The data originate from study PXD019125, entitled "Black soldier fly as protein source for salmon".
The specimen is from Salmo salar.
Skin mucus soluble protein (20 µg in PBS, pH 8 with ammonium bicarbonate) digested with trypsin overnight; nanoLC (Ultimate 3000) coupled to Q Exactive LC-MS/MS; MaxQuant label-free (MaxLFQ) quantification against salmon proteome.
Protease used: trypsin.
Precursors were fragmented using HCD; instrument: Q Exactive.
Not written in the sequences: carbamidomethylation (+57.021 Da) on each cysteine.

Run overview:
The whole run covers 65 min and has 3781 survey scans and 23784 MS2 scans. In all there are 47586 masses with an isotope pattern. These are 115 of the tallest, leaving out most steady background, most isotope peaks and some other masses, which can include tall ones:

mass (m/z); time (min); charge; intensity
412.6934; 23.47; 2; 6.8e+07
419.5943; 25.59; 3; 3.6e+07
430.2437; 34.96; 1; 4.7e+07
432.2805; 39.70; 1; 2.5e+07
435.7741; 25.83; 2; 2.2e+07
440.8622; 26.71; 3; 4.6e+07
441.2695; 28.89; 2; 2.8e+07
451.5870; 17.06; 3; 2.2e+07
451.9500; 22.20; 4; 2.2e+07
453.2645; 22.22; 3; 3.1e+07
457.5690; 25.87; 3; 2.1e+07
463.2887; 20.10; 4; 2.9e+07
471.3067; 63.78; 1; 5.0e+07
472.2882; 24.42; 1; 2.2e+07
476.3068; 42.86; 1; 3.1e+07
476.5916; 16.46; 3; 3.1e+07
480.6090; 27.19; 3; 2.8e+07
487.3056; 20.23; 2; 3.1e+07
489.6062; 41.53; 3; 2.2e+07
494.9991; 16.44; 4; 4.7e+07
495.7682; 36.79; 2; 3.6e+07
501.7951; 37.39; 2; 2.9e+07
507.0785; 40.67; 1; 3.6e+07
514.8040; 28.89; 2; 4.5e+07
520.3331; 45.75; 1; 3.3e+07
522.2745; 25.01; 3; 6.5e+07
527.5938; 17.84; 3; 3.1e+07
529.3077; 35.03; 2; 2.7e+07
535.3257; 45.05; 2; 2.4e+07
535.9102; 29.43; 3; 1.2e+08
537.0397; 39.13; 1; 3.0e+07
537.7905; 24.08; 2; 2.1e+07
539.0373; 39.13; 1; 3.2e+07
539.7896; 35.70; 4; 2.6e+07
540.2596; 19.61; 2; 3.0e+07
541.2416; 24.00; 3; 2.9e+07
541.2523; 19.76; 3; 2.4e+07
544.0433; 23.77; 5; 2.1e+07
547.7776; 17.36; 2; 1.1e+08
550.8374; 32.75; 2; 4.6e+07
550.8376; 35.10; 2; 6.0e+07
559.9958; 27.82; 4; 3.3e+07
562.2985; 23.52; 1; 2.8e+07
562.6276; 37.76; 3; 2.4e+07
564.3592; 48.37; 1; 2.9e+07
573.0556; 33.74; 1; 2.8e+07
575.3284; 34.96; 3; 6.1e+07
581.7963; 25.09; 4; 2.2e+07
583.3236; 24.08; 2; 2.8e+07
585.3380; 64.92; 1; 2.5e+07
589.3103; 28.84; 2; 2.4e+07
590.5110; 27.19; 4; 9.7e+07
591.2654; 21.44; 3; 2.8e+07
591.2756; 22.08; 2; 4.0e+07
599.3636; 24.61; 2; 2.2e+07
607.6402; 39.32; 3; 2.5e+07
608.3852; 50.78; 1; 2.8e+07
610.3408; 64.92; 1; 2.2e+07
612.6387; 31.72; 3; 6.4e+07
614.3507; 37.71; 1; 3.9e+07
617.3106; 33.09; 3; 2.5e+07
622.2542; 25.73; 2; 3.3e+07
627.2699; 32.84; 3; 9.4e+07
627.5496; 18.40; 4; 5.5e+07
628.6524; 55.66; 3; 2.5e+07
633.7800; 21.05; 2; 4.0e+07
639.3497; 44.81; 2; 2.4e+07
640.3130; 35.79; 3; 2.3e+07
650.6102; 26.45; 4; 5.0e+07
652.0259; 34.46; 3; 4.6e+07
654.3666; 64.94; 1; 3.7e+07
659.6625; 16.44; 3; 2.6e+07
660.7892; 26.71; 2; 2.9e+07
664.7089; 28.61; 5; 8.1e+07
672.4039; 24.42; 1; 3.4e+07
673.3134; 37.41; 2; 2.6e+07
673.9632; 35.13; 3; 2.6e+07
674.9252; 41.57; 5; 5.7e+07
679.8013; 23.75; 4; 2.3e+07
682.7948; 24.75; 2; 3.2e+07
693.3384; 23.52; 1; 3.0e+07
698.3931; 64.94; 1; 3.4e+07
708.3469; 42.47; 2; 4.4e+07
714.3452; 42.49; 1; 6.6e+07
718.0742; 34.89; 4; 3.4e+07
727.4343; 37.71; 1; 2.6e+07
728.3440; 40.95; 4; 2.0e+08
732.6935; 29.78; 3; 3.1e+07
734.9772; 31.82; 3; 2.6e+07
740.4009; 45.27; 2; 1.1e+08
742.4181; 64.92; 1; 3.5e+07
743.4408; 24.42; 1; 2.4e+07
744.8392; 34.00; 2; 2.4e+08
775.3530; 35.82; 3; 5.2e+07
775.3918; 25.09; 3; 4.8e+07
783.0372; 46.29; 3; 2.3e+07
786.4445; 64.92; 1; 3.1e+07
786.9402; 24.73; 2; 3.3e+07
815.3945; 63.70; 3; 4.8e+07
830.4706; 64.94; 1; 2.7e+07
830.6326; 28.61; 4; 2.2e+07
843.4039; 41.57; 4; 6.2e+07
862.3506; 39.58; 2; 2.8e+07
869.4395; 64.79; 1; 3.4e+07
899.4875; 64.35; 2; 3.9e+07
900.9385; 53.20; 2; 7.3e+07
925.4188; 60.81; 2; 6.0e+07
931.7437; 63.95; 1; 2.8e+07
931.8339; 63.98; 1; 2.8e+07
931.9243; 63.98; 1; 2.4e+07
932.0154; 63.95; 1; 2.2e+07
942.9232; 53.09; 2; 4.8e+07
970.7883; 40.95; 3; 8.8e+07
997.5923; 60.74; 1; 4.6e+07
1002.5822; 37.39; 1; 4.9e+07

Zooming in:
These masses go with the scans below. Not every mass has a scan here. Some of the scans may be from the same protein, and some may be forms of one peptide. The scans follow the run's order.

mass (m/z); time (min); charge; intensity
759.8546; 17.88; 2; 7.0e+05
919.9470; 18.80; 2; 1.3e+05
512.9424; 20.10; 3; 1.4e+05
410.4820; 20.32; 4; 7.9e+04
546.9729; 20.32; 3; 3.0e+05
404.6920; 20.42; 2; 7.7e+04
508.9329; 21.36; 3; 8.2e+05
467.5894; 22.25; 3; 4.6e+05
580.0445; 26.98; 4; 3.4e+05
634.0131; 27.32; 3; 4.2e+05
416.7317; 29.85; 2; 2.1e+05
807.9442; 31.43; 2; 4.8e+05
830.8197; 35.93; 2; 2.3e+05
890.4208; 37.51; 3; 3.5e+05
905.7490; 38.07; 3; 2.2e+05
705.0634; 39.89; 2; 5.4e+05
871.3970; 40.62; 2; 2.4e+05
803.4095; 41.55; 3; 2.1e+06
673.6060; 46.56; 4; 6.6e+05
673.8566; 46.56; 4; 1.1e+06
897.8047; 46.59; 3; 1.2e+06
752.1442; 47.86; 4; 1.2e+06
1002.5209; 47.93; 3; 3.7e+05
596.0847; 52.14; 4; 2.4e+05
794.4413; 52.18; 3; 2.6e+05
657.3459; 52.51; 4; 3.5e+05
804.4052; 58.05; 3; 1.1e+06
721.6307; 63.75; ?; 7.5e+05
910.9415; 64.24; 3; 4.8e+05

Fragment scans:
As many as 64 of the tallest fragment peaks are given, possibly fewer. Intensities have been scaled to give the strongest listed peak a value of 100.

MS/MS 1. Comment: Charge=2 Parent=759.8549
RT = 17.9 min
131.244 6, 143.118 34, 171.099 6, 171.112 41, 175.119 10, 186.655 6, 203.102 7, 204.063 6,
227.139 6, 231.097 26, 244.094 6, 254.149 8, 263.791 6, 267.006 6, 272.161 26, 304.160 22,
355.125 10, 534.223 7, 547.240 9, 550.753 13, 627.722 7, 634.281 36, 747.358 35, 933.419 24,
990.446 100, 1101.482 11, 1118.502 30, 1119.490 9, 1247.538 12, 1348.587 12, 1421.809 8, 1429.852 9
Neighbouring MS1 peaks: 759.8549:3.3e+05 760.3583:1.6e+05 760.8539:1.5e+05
Peak labels:
a_2	143.118
b_2	171.112
y_1	175.119
internal-TE-CO	203.102
internal-TE	231.097
internal-NE	244.094
b_3-H2O	254.149
b_3	272.161
y_2	304.160
y_4	547.240
y_10-H2O++	550.753
y_5	634.281
y_6	747.358
y_8	933.419
y_9	990.446
y_10-NH3	1101.482
y_10	1118.502
y_11	1247.538
y_12	1348.587
Top hit: AVTEQGGELSNEER
Match confidence: high
Alternative assignments: none in contention
From: 14-3-3 protein beta/alpha-1 (143B1, B5XCY4)

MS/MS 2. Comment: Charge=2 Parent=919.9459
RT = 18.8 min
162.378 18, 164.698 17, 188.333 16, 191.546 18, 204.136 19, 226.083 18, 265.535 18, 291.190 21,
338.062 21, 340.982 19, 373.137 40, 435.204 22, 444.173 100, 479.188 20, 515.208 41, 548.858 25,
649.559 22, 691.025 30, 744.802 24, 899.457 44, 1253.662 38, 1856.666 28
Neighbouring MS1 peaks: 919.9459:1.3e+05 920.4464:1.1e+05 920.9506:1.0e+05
Peak labels:
y_2	204.136
b_2-H2O	226.083
b_3	373.137
b_4	444.173
b_5	515.208
y_9	899.457
y_12	1253.662
Top hit: [Acetyl]-SNEAAAPEKPGQGEINGK
Match confidence: fairly high
Alternative assignments: none in contention
From: Heterogeneous nuclear ribonucleoprotein M isoform X1 (LOC106573572, A0A1S3MM80)

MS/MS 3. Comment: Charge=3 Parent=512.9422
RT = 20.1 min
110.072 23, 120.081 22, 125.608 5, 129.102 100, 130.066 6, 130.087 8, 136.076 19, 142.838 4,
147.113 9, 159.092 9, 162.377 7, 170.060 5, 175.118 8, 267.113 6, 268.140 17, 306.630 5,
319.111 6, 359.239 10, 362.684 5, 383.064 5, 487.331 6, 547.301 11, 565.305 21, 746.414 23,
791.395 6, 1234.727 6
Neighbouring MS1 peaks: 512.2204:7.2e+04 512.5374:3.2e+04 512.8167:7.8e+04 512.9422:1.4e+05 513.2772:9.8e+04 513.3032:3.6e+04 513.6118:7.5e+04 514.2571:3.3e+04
Peak labels:
y_1	175.118
b_2	268.140
y_3	359.239
y_4	487.331
b_5-H2O	547.301
b_5	565.305
y_7	746.414
b_7	791.395
Top hit: [Gln->pyro-Glu]-QRPLSPESGDKLAR
Match confidence: fairly high
Alternative assignments: none in contention
From: Cell division control protein 42 homolog (CDC42, B5XE81)

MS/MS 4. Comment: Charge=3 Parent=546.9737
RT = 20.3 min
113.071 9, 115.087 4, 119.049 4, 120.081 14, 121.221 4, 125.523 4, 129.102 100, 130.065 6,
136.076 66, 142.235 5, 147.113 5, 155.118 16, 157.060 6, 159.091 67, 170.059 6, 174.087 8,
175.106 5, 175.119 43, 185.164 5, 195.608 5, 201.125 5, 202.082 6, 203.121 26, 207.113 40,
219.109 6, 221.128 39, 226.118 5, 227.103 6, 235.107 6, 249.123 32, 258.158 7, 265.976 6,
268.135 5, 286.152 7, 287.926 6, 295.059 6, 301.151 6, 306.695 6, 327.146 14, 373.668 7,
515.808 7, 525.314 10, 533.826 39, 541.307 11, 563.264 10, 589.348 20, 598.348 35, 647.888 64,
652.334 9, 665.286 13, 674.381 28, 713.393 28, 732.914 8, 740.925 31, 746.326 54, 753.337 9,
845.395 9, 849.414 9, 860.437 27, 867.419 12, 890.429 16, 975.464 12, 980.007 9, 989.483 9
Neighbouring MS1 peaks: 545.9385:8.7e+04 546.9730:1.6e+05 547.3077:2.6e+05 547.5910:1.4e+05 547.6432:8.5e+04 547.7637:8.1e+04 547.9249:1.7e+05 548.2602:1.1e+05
Peak labels:
W immonium	159.091
y_1	175.119
b_3-H2O	327.146
y_9-NH3++	525.314
y_9++	533.826
y_5	541.307
y_10-H2O++	589.348
y_10++	598.348
y_11++	647.888
y_6-NH3	652.334
b_13++	732.914
y_12++	740.925
Top hit: GTWVELKRQPTAPR
Match confidence: fairly high
Alternative assignments: none in contention
From: Large ribosomal subunit protein eL21 (rpl21, A0A1S3NHN7)

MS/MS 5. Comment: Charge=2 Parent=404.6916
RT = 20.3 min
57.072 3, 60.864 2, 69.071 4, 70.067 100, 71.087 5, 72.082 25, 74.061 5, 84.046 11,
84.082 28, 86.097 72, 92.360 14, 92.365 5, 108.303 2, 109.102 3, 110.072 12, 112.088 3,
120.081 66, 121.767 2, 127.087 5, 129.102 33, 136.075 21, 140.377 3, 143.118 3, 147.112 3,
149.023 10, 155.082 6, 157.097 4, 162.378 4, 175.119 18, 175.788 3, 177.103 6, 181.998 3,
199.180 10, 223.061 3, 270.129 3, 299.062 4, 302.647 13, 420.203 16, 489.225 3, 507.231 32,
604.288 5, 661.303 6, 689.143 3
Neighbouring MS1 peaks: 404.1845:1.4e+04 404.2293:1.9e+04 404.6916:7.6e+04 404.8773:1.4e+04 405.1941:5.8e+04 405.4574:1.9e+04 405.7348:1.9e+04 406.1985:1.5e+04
Peak labels:
P immonium	70.067
R-NH3 immonium	112.088
F immonium	120.081
internal-GP-CO	127.087
internal-GP	155.082
y_1	175.119
a_2	177.103
y_6++	302.647
y_4	420.203
y_5-H2O	489.225
y_5	507.231
y_6	604.288
y_7	661.303
Top hit: FGPSGMGR
Match confidence: high
Alternative assignments: none in contention
From: Heterogeneous nuclear ribonucleoprotein M isoform X1 (LOC106573572, A0A1S3MM80)

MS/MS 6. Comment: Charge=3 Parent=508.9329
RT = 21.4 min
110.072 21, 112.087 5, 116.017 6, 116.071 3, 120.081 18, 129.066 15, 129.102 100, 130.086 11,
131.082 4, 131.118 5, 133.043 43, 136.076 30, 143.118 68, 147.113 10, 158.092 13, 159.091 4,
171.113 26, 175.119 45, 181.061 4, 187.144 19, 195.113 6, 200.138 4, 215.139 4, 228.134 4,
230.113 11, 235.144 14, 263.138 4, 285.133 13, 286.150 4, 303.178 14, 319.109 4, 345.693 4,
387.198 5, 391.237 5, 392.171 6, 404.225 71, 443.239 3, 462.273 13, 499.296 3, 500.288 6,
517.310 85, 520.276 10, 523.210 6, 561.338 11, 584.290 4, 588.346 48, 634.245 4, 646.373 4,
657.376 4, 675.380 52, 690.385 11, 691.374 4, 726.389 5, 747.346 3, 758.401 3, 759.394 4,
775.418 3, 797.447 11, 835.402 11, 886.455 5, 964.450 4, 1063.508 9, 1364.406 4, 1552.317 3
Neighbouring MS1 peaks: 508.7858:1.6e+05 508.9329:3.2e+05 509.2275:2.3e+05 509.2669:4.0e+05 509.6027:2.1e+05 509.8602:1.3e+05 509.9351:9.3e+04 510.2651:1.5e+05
Peak labels:
R-NH3 immonium	112.087
C(cam) immonium	133.043
Y immonium	136.076
a_2	143.118
y_1-NH3	158.092
b_2	171.113
y_1	175.119
internal-LT-CO	187.144
internal-LT	215.139
internal-TQ	230.113
internal-YV-CO	235.144
internal-YV	263.138
y_2-NH3	286.150
y_2	303.178
internal-CSA	319.109
b_6++	345.693
y_3-NH3	387.198
internal-VKY	391.237
y_3	404.225
b_4	462.273
y_4-H2O	499.296
y_4-NH3	500.288
y_4	517.310
internal-KYVE	520.276
b_5	561.338
y_5	588.346
y_6-H2O	657.376
y_6	675.380
b_6	690.385
y_7	835.402
y_8	964.450
y_9	1063.508
Top hit: AVKYVECSALTQR
Match confidence: high
Alternative assignments: none in contention
From: Cell division control protein 42 homolog (CDC42, B5XE81)

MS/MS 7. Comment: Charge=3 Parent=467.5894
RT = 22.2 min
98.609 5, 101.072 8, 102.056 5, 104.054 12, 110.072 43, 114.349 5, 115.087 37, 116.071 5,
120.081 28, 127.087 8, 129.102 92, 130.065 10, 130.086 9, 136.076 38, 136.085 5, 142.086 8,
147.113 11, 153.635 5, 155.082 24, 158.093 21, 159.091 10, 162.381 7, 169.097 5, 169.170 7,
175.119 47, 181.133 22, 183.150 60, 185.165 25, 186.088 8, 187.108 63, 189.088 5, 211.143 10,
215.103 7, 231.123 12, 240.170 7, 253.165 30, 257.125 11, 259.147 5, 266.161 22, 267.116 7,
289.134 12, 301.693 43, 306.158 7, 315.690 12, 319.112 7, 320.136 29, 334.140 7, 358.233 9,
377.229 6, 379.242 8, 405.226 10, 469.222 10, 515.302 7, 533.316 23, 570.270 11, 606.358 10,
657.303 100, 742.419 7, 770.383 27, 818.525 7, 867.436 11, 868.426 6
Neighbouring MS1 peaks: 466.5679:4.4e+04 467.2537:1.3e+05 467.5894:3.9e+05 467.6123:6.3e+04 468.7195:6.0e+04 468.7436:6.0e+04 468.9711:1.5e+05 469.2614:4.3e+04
Peak labels:
M immonium	104.054
H immonium	110.072
Y immonium	136.076
y_1-NH3	158.093
y_1	175.119
b_2	266.161
y_2-NH3	289.134
y_2	306.158
b_6++	315.690
internal-HGPI	405.226
y_3	469.222
b_5-H2O	515.302
b_5	533.316
y_4	570.270
y_5	657.303
y_6	770.383
y_7	867.436
Top hit: KHGPIPLSTYMR with an M+1 precursor
Match confidence: high
Alternative assignments: none in contention
From: Large ribosomal subunit protein eL21 (rpl21, A0A1S3NHN7)

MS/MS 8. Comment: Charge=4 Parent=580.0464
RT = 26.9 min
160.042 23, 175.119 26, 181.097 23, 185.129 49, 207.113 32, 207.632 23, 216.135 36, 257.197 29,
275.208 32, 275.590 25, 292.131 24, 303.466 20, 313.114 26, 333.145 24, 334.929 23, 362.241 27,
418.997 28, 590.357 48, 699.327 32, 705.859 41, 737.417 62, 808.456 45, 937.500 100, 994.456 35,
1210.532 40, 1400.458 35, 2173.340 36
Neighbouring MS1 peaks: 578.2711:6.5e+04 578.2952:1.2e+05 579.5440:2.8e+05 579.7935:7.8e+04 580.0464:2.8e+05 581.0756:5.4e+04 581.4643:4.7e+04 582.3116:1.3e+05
Peak labels:
y_2-H2O	257.197
y_2	275.208
y_3	362.241
y_5	590.357
y_12-NH3++	705.859
y_6	737.417
y_7	808.456
y_8	937.500
Top hit: KTTVENSQQAYQEAFDISKK with an M+2 precursor
Match confidence: fairly high
Alternative assignments: none in contention
From: 14-3-3 protein beta/alpha-1 (143B1, B5XCY4)

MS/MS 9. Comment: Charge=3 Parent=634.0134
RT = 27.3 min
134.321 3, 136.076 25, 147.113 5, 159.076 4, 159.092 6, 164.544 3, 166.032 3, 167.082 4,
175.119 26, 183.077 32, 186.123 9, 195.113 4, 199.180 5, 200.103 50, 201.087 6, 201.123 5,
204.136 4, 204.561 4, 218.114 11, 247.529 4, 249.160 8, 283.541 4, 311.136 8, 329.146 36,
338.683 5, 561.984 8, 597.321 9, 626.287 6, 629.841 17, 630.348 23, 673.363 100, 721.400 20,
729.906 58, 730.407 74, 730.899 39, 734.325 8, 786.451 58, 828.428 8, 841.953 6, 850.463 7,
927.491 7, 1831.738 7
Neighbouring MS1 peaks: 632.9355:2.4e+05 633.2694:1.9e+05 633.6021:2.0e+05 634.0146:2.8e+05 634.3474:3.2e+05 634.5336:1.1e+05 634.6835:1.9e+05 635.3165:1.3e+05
Peak labels:
internal-SA	159.076
y_1	175.119
b_2-H2O	183.077
internal-GK	186.123
internal-AQ	200.103
b_2	201.087
internal-IS	201.123
b_3-H2O	311.136
b_3	329.146
y_11++	629.841
y_12++	673.363
y_13-NH3++	721.400
y_13++	729.906
y_13++ 13C	730.407
y_14++	786.451
y_7-NH3	828.428
y_8-NH3	927.491
Top hit: [Acetyl]-SAQIISGKEVSAQVRER
Match confidence: fairly high
Alternative assignments: none in contention
From: C-1-tetrahydrofolate synthase, cytoplasmic (mthfd1b, A0A1S3NV40)

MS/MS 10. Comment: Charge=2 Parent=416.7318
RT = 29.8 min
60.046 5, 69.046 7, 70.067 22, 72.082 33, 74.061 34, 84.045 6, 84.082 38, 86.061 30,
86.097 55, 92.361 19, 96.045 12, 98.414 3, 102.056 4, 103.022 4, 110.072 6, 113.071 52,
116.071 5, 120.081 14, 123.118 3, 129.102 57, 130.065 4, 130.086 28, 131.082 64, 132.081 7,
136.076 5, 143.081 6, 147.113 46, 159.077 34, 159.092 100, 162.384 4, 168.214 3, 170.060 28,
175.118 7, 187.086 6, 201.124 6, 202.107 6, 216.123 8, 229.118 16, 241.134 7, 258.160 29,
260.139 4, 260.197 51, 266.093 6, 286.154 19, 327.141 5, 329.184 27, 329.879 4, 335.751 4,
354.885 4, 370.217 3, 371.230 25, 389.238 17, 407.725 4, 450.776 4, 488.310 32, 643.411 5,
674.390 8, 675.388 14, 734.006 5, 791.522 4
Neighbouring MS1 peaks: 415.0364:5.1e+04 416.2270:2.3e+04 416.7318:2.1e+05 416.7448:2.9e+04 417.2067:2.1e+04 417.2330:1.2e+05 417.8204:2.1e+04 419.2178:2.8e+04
Peak labels:
V immonium	72.082
T immonium	74.061
E-H2O immonium	84.045
K-NH3 immonium	84.082
L/I immonium	86.097
E immonium	102.056
y_1-H2O	129.102
y_1-NH3	130.086
a_2	131.082
y_1	147.113
b_2	159.077
W immonium	159.092
internal-VE-CO	201.124
internal-VE	229.118
internal-WV-CO	258.160
y_2	260.197
internal-WV	286.154
b_3-H2O	327.141
y_5-NH3++	329.184
y_3-H2O	371.230
y_3	389.238
p-H2O++	407.725
y_4	488.310
y_5	674.390
Top hit: GTWVELK
Match confidence: fairly high
Alternative assignments: none in contention
From: Large ribosomal subunit protein eL21 (rpl21, A0A1S3NHN7)

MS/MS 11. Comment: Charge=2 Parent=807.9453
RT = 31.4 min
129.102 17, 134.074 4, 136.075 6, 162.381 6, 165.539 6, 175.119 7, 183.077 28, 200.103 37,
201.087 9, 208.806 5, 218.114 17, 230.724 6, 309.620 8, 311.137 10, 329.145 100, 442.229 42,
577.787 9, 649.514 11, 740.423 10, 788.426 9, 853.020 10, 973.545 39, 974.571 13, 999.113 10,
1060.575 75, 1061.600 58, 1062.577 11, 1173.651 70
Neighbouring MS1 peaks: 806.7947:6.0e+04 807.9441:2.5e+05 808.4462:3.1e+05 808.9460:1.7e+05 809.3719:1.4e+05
Against scan 9, this peptide measures about 285.14 Da lighter. The peaks in common include that scan's b_2, b_3 and y_1.
Peak labels:
y_1	175.119
b_2-H2O	183.077
internal-AQ	200.103
b_2	201.087
b_3-H2O	311.137
b_3	329.145
b_4	442.229
y_7	788.426
y_9	973.545
y_10	1060.575
y_11	1173.651
Top hit: [Acetyl]-SAQIISGKEVSAQVR
Match confidence: high
Alternative assignments: none in contention
From: C-1-tetrahydrofolate synthase, cytoplasmic (mthfd1b, A0A1S3NV40)

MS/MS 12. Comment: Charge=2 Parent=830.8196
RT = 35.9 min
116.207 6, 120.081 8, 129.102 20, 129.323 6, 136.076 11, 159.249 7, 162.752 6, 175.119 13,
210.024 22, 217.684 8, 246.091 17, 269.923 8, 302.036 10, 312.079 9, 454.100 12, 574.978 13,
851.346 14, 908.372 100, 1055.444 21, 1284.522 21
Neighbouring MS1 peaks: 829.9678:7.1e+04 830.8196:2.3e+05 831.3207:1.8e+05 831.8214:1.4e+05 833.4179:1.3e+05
Peak labels:
F immonium	120.081
y_1	175.119
b_3	246.091
y_7	851.346
y_8	908.372
y_9	1055.444
y_11	1284.522
Top hit: MGGMDNFGGMNNMER
Match confidence: fairly high
Alternative assignments: none in contention
From: Heterogeneous nuclear ribonucleoprotein M isoform X1 (LOC106573572, A0A1S3MM80)

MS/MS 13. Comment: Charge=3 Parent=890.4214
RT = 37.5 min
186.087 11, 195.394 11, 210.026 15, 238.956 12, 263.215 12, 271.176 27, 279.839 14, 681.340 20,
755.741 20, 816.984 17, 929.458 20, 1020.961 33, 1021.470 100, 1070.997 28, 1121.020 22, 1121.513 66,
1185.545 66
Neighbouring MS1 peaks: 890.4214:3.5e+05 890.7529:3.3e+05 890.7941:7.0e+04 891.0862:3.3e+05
Peak labels:
b_3	186.087
y_12++	681.340
y_18++	1020.961
y_18++ 13C	1021.470
y_20++	1121.020
y_20++ 13C	1121.513
y_21++	1185.545
Top hit: AGGIETVANEYSDRNTPACVSFGPR with an M+1 precursor
Match confidence: low
Alternative assignments: none in contention
From: Heat shock 70 kDa protein 4 (LOC106567497, A0A1S3LNZ2), if the peptide is right

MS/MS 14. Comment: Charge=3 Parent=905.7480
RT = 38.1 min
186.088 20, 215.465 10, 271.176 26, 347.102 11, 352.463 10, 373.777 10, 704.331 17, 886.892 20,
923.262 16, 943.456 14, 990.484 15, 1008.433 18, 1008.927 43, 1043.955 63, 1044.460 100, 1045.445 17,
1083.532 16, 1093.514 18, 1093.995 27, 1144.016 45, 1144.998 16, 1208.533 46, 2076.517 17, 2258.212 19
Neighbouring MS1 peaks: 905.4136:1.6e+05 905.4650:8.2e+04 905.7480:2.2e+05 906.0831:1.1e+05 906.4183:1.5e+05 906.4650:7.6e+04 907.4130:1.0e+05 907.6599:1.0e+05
Peak labels:
b_3	186.088
y_12++	704.331
y_15++	886.892
y_9	990.484
y_17++	1008.433
y_17++ 13C	1008.927
y_18++	1043.955
y_18++ 13C	1044.460
y_20++	1144.016
y_21++	1208.533
Top hit: AGGIETVANEYSDRCTPACVSFGPR with an M+1 precursor
Match confidence: fairly high
Alternative assignments: none in contention
From: a variant or close relative of Heat shock 70 kDa protein 4 (LOC106567497, A0A1S3LNZ2)

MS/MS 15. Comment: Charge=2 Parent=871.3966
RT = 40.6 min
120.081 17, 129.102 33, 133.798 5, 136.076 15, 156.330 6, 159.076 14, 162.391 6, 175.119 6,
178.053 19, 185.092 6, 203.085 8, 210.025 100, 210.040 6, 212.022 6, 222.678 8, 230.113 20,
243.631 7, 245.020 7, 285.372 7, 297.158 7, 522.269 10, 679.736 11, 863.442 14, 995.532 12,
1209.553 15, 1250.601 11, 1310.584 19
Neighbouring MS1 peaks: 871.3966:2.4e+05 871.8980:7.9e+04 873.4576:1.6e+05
Peak labels:
F immonium	120.081
b_2	159.076
y_1	175.119
b_3	230.113
y_4	522.269
y_10	1209.553
Top hit: SAAMATGCEVELEFAR
Match confidence: fairly high
Alternative assignments: none in contention
From: Peptidase M20 domain-containing protein 2 (LOC106607711, A0A1S3S7W2)

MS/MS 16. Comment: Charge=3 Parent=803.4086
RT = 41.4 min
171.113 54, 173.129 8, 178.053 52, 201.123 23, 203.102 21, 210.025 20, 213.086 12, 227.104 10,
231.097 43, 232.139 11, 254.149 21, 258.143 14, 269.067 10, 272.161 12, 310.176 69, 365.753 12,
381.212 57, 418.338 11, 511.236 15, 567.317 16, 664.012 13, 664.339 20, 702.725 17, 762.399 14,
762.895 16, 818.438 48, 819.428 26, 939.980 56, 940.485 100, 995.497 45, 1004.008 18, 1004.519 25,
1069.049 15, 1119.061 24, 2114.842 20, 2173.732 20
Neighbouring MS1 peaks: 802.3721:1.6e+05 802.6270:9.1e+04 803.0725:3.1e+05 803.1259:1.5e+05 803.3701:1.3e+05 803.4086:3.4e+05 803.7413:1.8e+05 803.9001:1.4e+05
Peak labels:
b_2	171.113
internal-VT-CO	173.129
internal-VT	201.123
internal-TE-CO	203.102
internal-TE-H2O	213.086
internal-TE	231.097
b_3-H2O	254.149
internal-SVA	258.143
b_3	272.161
y_2	310.176
y_3	381.212
y_5	567.317
y_14++	818.438
y_17++	939.980
y_17++ 13C	940.485
y_18-NH3++	995.497
y_18++	1004.008
y_20++	1119.061
Top hit: AVTEQGGELSNEERNLLSVAYK with an M+1 precursor
Match confidence: fairly high
Alternative assignments: none in contention
From: 14-3-3 protein beta/alpha-1 (143B1, B5XCY4)

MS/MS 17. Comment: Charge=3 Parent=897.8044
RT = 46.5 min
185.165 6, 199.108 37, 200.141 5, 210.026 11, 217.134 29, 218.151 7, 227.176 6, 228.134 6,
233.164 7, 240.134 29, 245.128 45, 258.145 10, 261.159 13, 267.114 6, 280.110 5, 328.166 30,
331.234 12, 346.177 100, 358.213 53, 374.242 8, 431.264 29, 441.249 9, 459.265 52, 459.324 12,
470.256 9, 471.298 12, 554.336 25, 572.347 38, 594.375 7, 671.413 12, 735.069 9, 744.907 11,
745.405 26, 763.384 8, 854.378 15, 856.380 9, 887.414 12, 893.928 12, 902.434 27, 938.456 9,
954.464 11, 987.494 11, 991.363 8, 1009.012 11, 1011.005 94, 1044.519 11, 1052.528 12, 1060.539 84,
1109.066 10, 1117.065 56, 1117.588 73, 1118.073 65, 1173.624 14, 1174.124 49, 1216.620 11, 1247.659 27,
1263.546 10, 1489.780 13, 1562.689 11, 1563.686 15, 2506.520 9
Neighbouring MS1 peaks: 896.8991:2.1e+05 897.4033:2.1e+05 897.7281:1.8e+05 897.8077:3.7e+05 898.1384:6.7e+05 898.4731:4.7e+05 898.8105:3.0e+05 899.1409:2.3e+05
Peak labels:
b_2	199.108
y_2-H2O	200.141
internal-PF-CO	217.134
y_2	218.151
internal-LL	227.176
internal-FL-CO	233.164
internal-EK-H2O	240.134
internal-PF	245.128
internal-EK	258.145
internal-FL	261.159
b_3-H2O	328.166
y_3	331.234
b_3	346.177
internal-PFL	358.213
internal-FLL	374.242
a_4	431.264
b_4-H2O	441.249
b_4	459.265
internal-PFLL	471.298
b_5-H2O	554.336
b_5	572.347
b_6	671.413
y_13++	744.907
y_18++	1011.005
b_19++	1052.528
y_19++	1060.539
y_21++	1173.624
Top hit: TPFLLVGTQMDLRDDSNTVEKLAK
Match confidence: fairly high
Alternative assignments: none in contention
From: a variant or close relative of Cell division control protein 42 homolog (CDC42, B5XE81)

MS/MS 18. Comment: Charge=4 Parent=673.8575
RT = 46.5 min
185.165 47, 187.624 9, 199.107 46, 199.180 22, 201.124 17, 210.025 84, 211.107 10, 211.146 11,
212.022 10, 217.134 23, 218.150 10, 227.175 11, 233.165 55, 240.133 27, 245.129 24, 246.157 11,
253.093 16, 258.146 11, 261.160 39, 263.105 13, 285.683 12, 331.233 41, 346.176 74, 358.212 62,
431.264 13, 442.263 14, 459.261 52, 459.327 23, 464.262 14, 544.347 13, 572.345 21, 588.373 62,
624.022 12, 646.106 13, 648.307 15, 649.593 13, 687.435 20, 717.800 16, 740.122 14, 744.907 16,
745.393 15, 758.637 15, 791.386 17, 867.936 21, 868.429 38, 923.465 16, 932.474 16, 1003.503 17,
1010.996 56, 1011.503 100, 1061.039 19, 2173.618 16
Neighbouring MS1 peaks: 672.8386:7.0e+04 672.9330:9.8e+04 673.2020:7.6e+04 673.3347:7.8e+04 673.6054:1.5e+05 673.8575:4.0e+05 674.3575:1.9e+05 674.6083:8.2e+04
Peak labels:
b_2	199.107
y_2-NH3	201.124
y_2	218.150
internal-VGT-H2O	240.133
internal-VGT	258.146
y_5-H2O++	285.683
y_3	331.233
b_3	346.176
internal-PFL	358.212
a_4	431.264
internal-EKLA	442.263
b_4	459.261
y_4	459.327
a_5	544.347
b_5	572.345
y_5	588.373
y_6	687.435
y_13++	744.907
y_15++	867.936
y_16-NH3++	923.465
y_18++	1010.996
y_18++ 13C	1011.503
Top hit: TPFLLVGTQMDLRDDSNTVEKLAK with an M+1 precursor
Match confidence: fairly high
Alternative assignments: none in contention
From: a variant or close relative of Cell division control protein 42 homolog (CDC42, B5XE81)

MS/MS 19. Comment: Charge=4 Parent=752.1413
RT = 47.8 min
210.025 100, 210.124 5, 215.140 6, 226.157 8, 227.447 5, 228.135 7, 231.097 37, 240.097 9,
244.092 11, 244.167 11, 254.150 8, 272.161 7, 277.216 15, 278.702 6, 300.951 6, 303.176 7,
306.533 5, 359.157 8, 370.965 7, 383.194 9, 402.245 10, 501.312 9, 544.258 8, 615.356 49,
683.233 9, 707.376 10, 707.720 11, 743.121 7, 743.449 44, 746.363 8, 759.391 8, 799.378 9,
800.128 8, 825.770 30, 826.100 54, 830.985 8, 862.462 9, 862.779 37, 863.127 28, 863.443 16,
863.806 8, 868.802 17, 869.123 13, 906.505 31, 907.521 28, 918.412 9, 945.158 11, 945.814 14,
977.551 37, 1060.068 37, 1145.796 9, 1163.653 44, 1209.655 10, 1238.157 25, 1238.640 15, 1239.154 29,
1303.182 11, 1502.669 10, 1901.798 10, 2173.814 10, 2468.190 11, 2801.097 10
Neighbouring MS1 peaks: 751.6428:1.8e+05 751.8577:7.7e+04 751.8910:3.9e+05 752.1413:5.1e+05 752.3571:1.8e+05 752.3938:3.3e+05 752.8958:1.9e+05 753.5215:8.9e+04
Peak labels:
internal-VGA	228.135
internal-GGE	244.092
a_3	244.167
b_3-H2O	254.150
b_3	272.161
y_3	303.176
internal-TEQ	359.157
b_4-H2O	383.194
y_4	402.245
y_5	501.312
y_6	615.356
y_7	743.449
y_23+++	825.770
y_23+++ 13C	826.100
y_8	906.505
y_26+++	945.158
y_9	977.551
y_19++	1060.068
y_11	1163.653
y_22++	1209.655
y_23++	1238.157
Top hit: AVTEQGGELSNEERNLLSVAYKNVVGAR with an M+2 precursor
Match confidence: medium
Alternative assignments: AVTEQ[Deamidated]GGELSNEERNLLSVAYKNVVGAR with an M+1 precursor [very low]; AVTEQGGELSNEERN[Deamidated]LLSVAYKNVVGAR with an M+1 precursor [very low]
A deamidated peptide is hard to tell from a heavier isotope of the unmodified one.
From: 14-3-3 protein beta/alpha-1 (143B1, B5XCY4)

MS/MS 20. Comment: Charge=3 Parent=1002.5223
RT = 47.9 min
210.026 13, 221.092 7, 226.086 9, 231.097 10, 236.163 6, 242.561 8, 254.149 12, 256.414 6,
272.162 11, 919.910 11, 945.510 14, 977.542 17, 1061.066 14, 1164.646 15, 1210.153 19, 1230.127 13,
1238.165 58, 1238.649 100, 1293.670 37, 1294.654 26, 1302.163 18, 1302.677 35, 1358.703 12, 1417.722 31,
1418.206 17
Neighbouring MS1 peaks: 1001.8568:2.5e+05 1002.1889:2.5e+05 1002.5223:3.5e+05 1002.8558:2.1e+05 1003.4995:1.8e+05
Peak labels:
internal-TE	231.097
b_3-H2O	254.149
b_3	272.162
y_11	1164.646
y_22++	1210.153
y_23-NH3++	1230.127
y_23++	1238.649
y_24-H2O++	1293.670
b_24++	1302.163
y_24++	1302.677
y_25-NH3++	1358.703
y_26++	1417.722
Top hit: AVTEQGGELSNEERNLLSVAYKN[Deamidated]VVGAR with an M+1 precursor
Match confidence: very low
Alternative assignments: AVTEQGGELSNEERN[Deamidated]LLSVAYKNVVGAR with an M+1 precursor [very low]; AVTEQGGELSNEERNLLSVAYKNVVGAR with an M+2 precursor [very low]; AVTEQGGELSN[Deamidated]EERNLLSVAYKNVVGAR with an M+1 precursor [very low]
A deamidated peptide is hard to tell from a heavier isotope of the unmodified one.
From: 14-3-3 protein beta/alpha-1 (143B1, B5XCY4)

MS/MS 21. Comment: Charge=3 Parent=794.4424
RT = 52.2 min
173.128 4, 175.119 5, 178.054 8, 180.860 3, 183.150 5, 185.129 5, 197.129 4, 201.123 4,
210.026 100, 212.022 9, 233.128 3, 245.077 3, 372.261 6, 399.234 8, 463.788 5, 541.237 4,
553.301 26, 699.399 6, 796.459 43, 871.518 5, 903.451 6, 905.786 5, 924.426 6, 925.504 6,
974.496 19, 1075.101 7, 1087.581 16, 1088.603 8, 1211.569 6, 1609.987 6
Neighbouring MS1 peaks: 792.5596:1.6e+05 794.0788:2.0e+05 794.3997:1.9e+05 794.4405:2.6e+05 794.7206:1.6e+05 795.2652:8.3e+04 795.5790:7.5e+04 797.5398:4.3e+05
Peak labels:
y_3	372.261
internal-PPETK	553.301
y_6	699.399
y_7	796.459
b_8	903.451
y_8	925.504
b_9	974.496
b_10	1087.581
Top hit: GLKNVFDEAILAALEPPETKPK with an M+1 precursor
Match confidence: fairly high
Alternative assignments: none in contention
From: Cell division control protein 42 homolog (CDC42, B5XE81)

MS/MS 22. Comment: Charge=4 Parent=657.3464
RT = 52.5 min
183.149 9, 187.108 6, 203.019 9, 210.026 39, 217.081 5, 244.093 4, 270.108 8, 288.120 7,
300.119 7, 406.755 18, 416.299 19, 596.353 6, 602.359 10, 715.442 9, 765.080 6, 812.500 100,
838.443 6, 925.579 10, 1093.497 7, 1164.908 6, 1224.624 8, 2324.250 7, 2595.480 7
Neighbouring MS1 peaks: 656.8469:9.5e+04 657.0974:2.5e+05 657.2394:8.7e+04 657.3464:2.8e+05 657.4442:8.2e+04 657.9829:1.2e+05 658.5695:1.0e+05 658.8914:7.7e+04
Peak labels:
internal-SE	217.081
b_3-H2O	270.108
b_3	288.120
internal-PSD	300.119
y_7++	406.755
y_3	416.299
y_5	602.359
y_6	715.442
y_7	812.500
y_8	925.579
y_21-H2O++	1224.624
Top hit: ASEAPSDFKFLYDVELPIADKIR with an M+2 precursor
Match confidence: fairly high
Alternative assignments: none in contention
From: C-1-tetrahydrofolate synthase, cytoplasmic (mthfd1b, A0A1S3NV40)

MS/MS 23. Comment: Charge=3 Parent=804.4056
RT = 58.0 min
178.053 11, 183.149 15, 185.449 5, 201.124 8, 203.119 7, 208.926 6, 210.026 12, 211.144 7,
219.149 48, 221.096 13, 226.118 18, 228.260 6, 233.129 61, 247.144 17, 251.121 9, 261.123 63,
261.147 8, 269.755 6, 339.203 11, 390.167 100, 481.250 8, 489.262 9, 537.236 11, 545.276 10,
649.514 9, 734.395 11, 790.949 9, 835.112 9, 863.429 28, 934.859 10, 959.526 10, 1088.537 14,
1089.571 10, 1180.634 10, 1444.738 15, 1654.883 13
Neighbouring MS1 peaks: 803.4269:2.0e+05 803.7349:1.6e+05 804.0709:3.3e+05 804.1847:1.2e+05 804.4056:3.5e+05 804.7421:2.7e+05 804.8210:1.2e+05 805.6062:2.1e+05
Peak labels:
a_2	219.149
y_2	221.096
b_2	247.144
internal-PQL	339.203
internal-PYE	390.167
internal-PYEF	537.236
b_8	863.429
b_10	1088.537
Top hit: FVSTKGNEPQLLEPIPYEFMA with an M+1 precursor
Match confidence: fairly high
Alternative assignments: none in contention
From: Large ribosomal subunit protein eL21 (rpl21, A0A1S3NHN7)

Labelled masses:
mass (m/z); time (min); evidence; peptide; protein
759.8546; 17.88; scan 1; AVTEQGGELSNEER; 143B1
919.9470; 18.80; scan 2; [Acetyl]-SNEAAAPEKPGQGEINGK; Heterogeneous nuclear ribonucleoprotein M isoform X1 (A0A1S3MM80)
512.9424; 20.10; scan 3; [Gln->pyro-Glu]-QRPLSPESGDKLAR; CDC42
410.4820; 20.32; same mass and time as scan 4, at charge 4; GTWVELKRQPTAPR; rpl21
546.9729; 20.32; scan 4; GTWVELKRQPTAPR; rpl21
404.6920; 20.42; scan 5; FGPSGMGR; Heterogeneous nuclear ribonucleoprotein M isoform X1 (A0A1S3MM80)
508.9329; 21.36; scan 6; AVKYVECSALTQR; CDC42
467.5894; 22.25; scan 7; KHGPIPLSTYMR with an M+1 precursor; rpl21
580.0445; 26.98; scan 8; KTTVENSQQAYQEAFDISKK with an M+2 precursor; 143B1
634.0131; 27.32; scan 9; [Acetyl]-SAQIISGKEVSAQVRER; mthfd1b
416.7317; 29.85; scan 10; GTWVELK; rpl21
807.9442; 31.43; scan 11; [Acetyl]-SAQIISGKEVSAQVR; mthfd1b
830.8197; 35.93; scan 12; MGGMDNFGGMNNMER; Heterogeneous nuclear ribonucleoprotein M isoform X1 (A0A1S3MM80)
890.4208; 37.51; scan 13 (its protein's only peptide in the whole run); AGGIETVANEYSDRNTPACVSFGPR with an M+1 precursor (uncertain); Heat shock 70 kDa protein 4 (A0A1S3LNZ2), if the peptide is right (rests on one peptide)
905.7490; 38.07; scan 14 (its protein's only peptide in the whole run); AGGIETVANEYSDRCTPACVSFGPR with an M+1 precursor; a variant or close relative of Heat shock 70 kDa protein 4 (A0A1S3LNZ2) (rests on one peptide)
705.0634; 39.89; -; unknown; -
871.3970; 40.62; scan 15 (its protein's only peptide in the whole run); SAAMATGCEVELEFAR; Peptidase M20 domain-containing protein 2 (A0A1S3S7W2) (rests on one peptide)
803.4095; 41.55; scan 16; AVTEQGGELSNEERNLLSVAYK with an M+1 precursor; 143B1
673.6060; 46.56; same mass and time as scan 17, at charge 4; TPFLLVGTQMDLRDDSNTVEKLAK; a variant or close relative of CDC42
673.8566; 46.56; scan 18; TPFLLVGTQMDLRDDSNTVEKLAK with an M+1 precursor; a variant or close relative of CDC42
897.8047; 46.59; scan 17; TPFLLVGTQMDLRDDSNTVEKLAK; a variant or close relative of CDC42
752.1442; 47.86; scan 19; AVTEQGGELSNEERNLLSVAYKNVVGAR with an M+2 precursor (uncertain); 143B1
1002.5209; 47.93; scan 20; AVTEQGGELSNEERNLLSVAYKN[Deamidated]VVGAR with an M+1 precursor (uncertain); 143B1
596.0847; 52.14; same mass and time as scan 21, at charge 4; GLKNVFDEAILAALEPPETKPK with an M+1 precursor; CDC42
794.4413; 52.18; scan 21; GLKNVFDEAILAALEPPETKPK with an M+1 precursor; CDC42
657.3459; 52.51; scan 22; ASEAPSDFKFLYDVELPIADKIR with an M+2 precursor; mthfd1b
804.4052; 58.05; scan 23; FVSTKGNEPQLLEPIPYEFMA with an M+1 precursor; rpl21
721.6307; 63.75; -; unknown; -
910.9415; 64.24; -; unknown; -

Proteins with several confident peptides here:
- Scans 1, 8, 16, 19 and 20: 4 peptides of 14-3-3 protein beta/alpha-1 (143B1, B5XCY4). These scans cover residues 28-55 and 139-158 of its 244 residues.
- Scans 2, 5 and 12: 3 peptides of Heterogeneous nuclear ribonucleoprotein M isoform X1 (LOC106573572, A0A1S3MM80). These scans cover residues 2-19 and 348-370 of its 666 residues.
- Scans 3, 6, 17, 18 and 21: 4 peptides of Cell division control protein 42 homolog (CDC42, B5XE81) or of its close relatives.
- Scans 4, 7, 10 and 23: 4 peptides of Large ribosomal subunit protein eL21 (rpl21, A0A1S3NHN7). These scans cover residues 54-65, 156-169 and 173-193 of its 193 residues.
- Scans 9, 11 and 22: 3 peptides of C-1-tetrahydrofolate synthase, cytoplasmic (mthfd1b, A0A1S3NV40). These scans cover residues 2-18 and 804-826 of its 934 residues.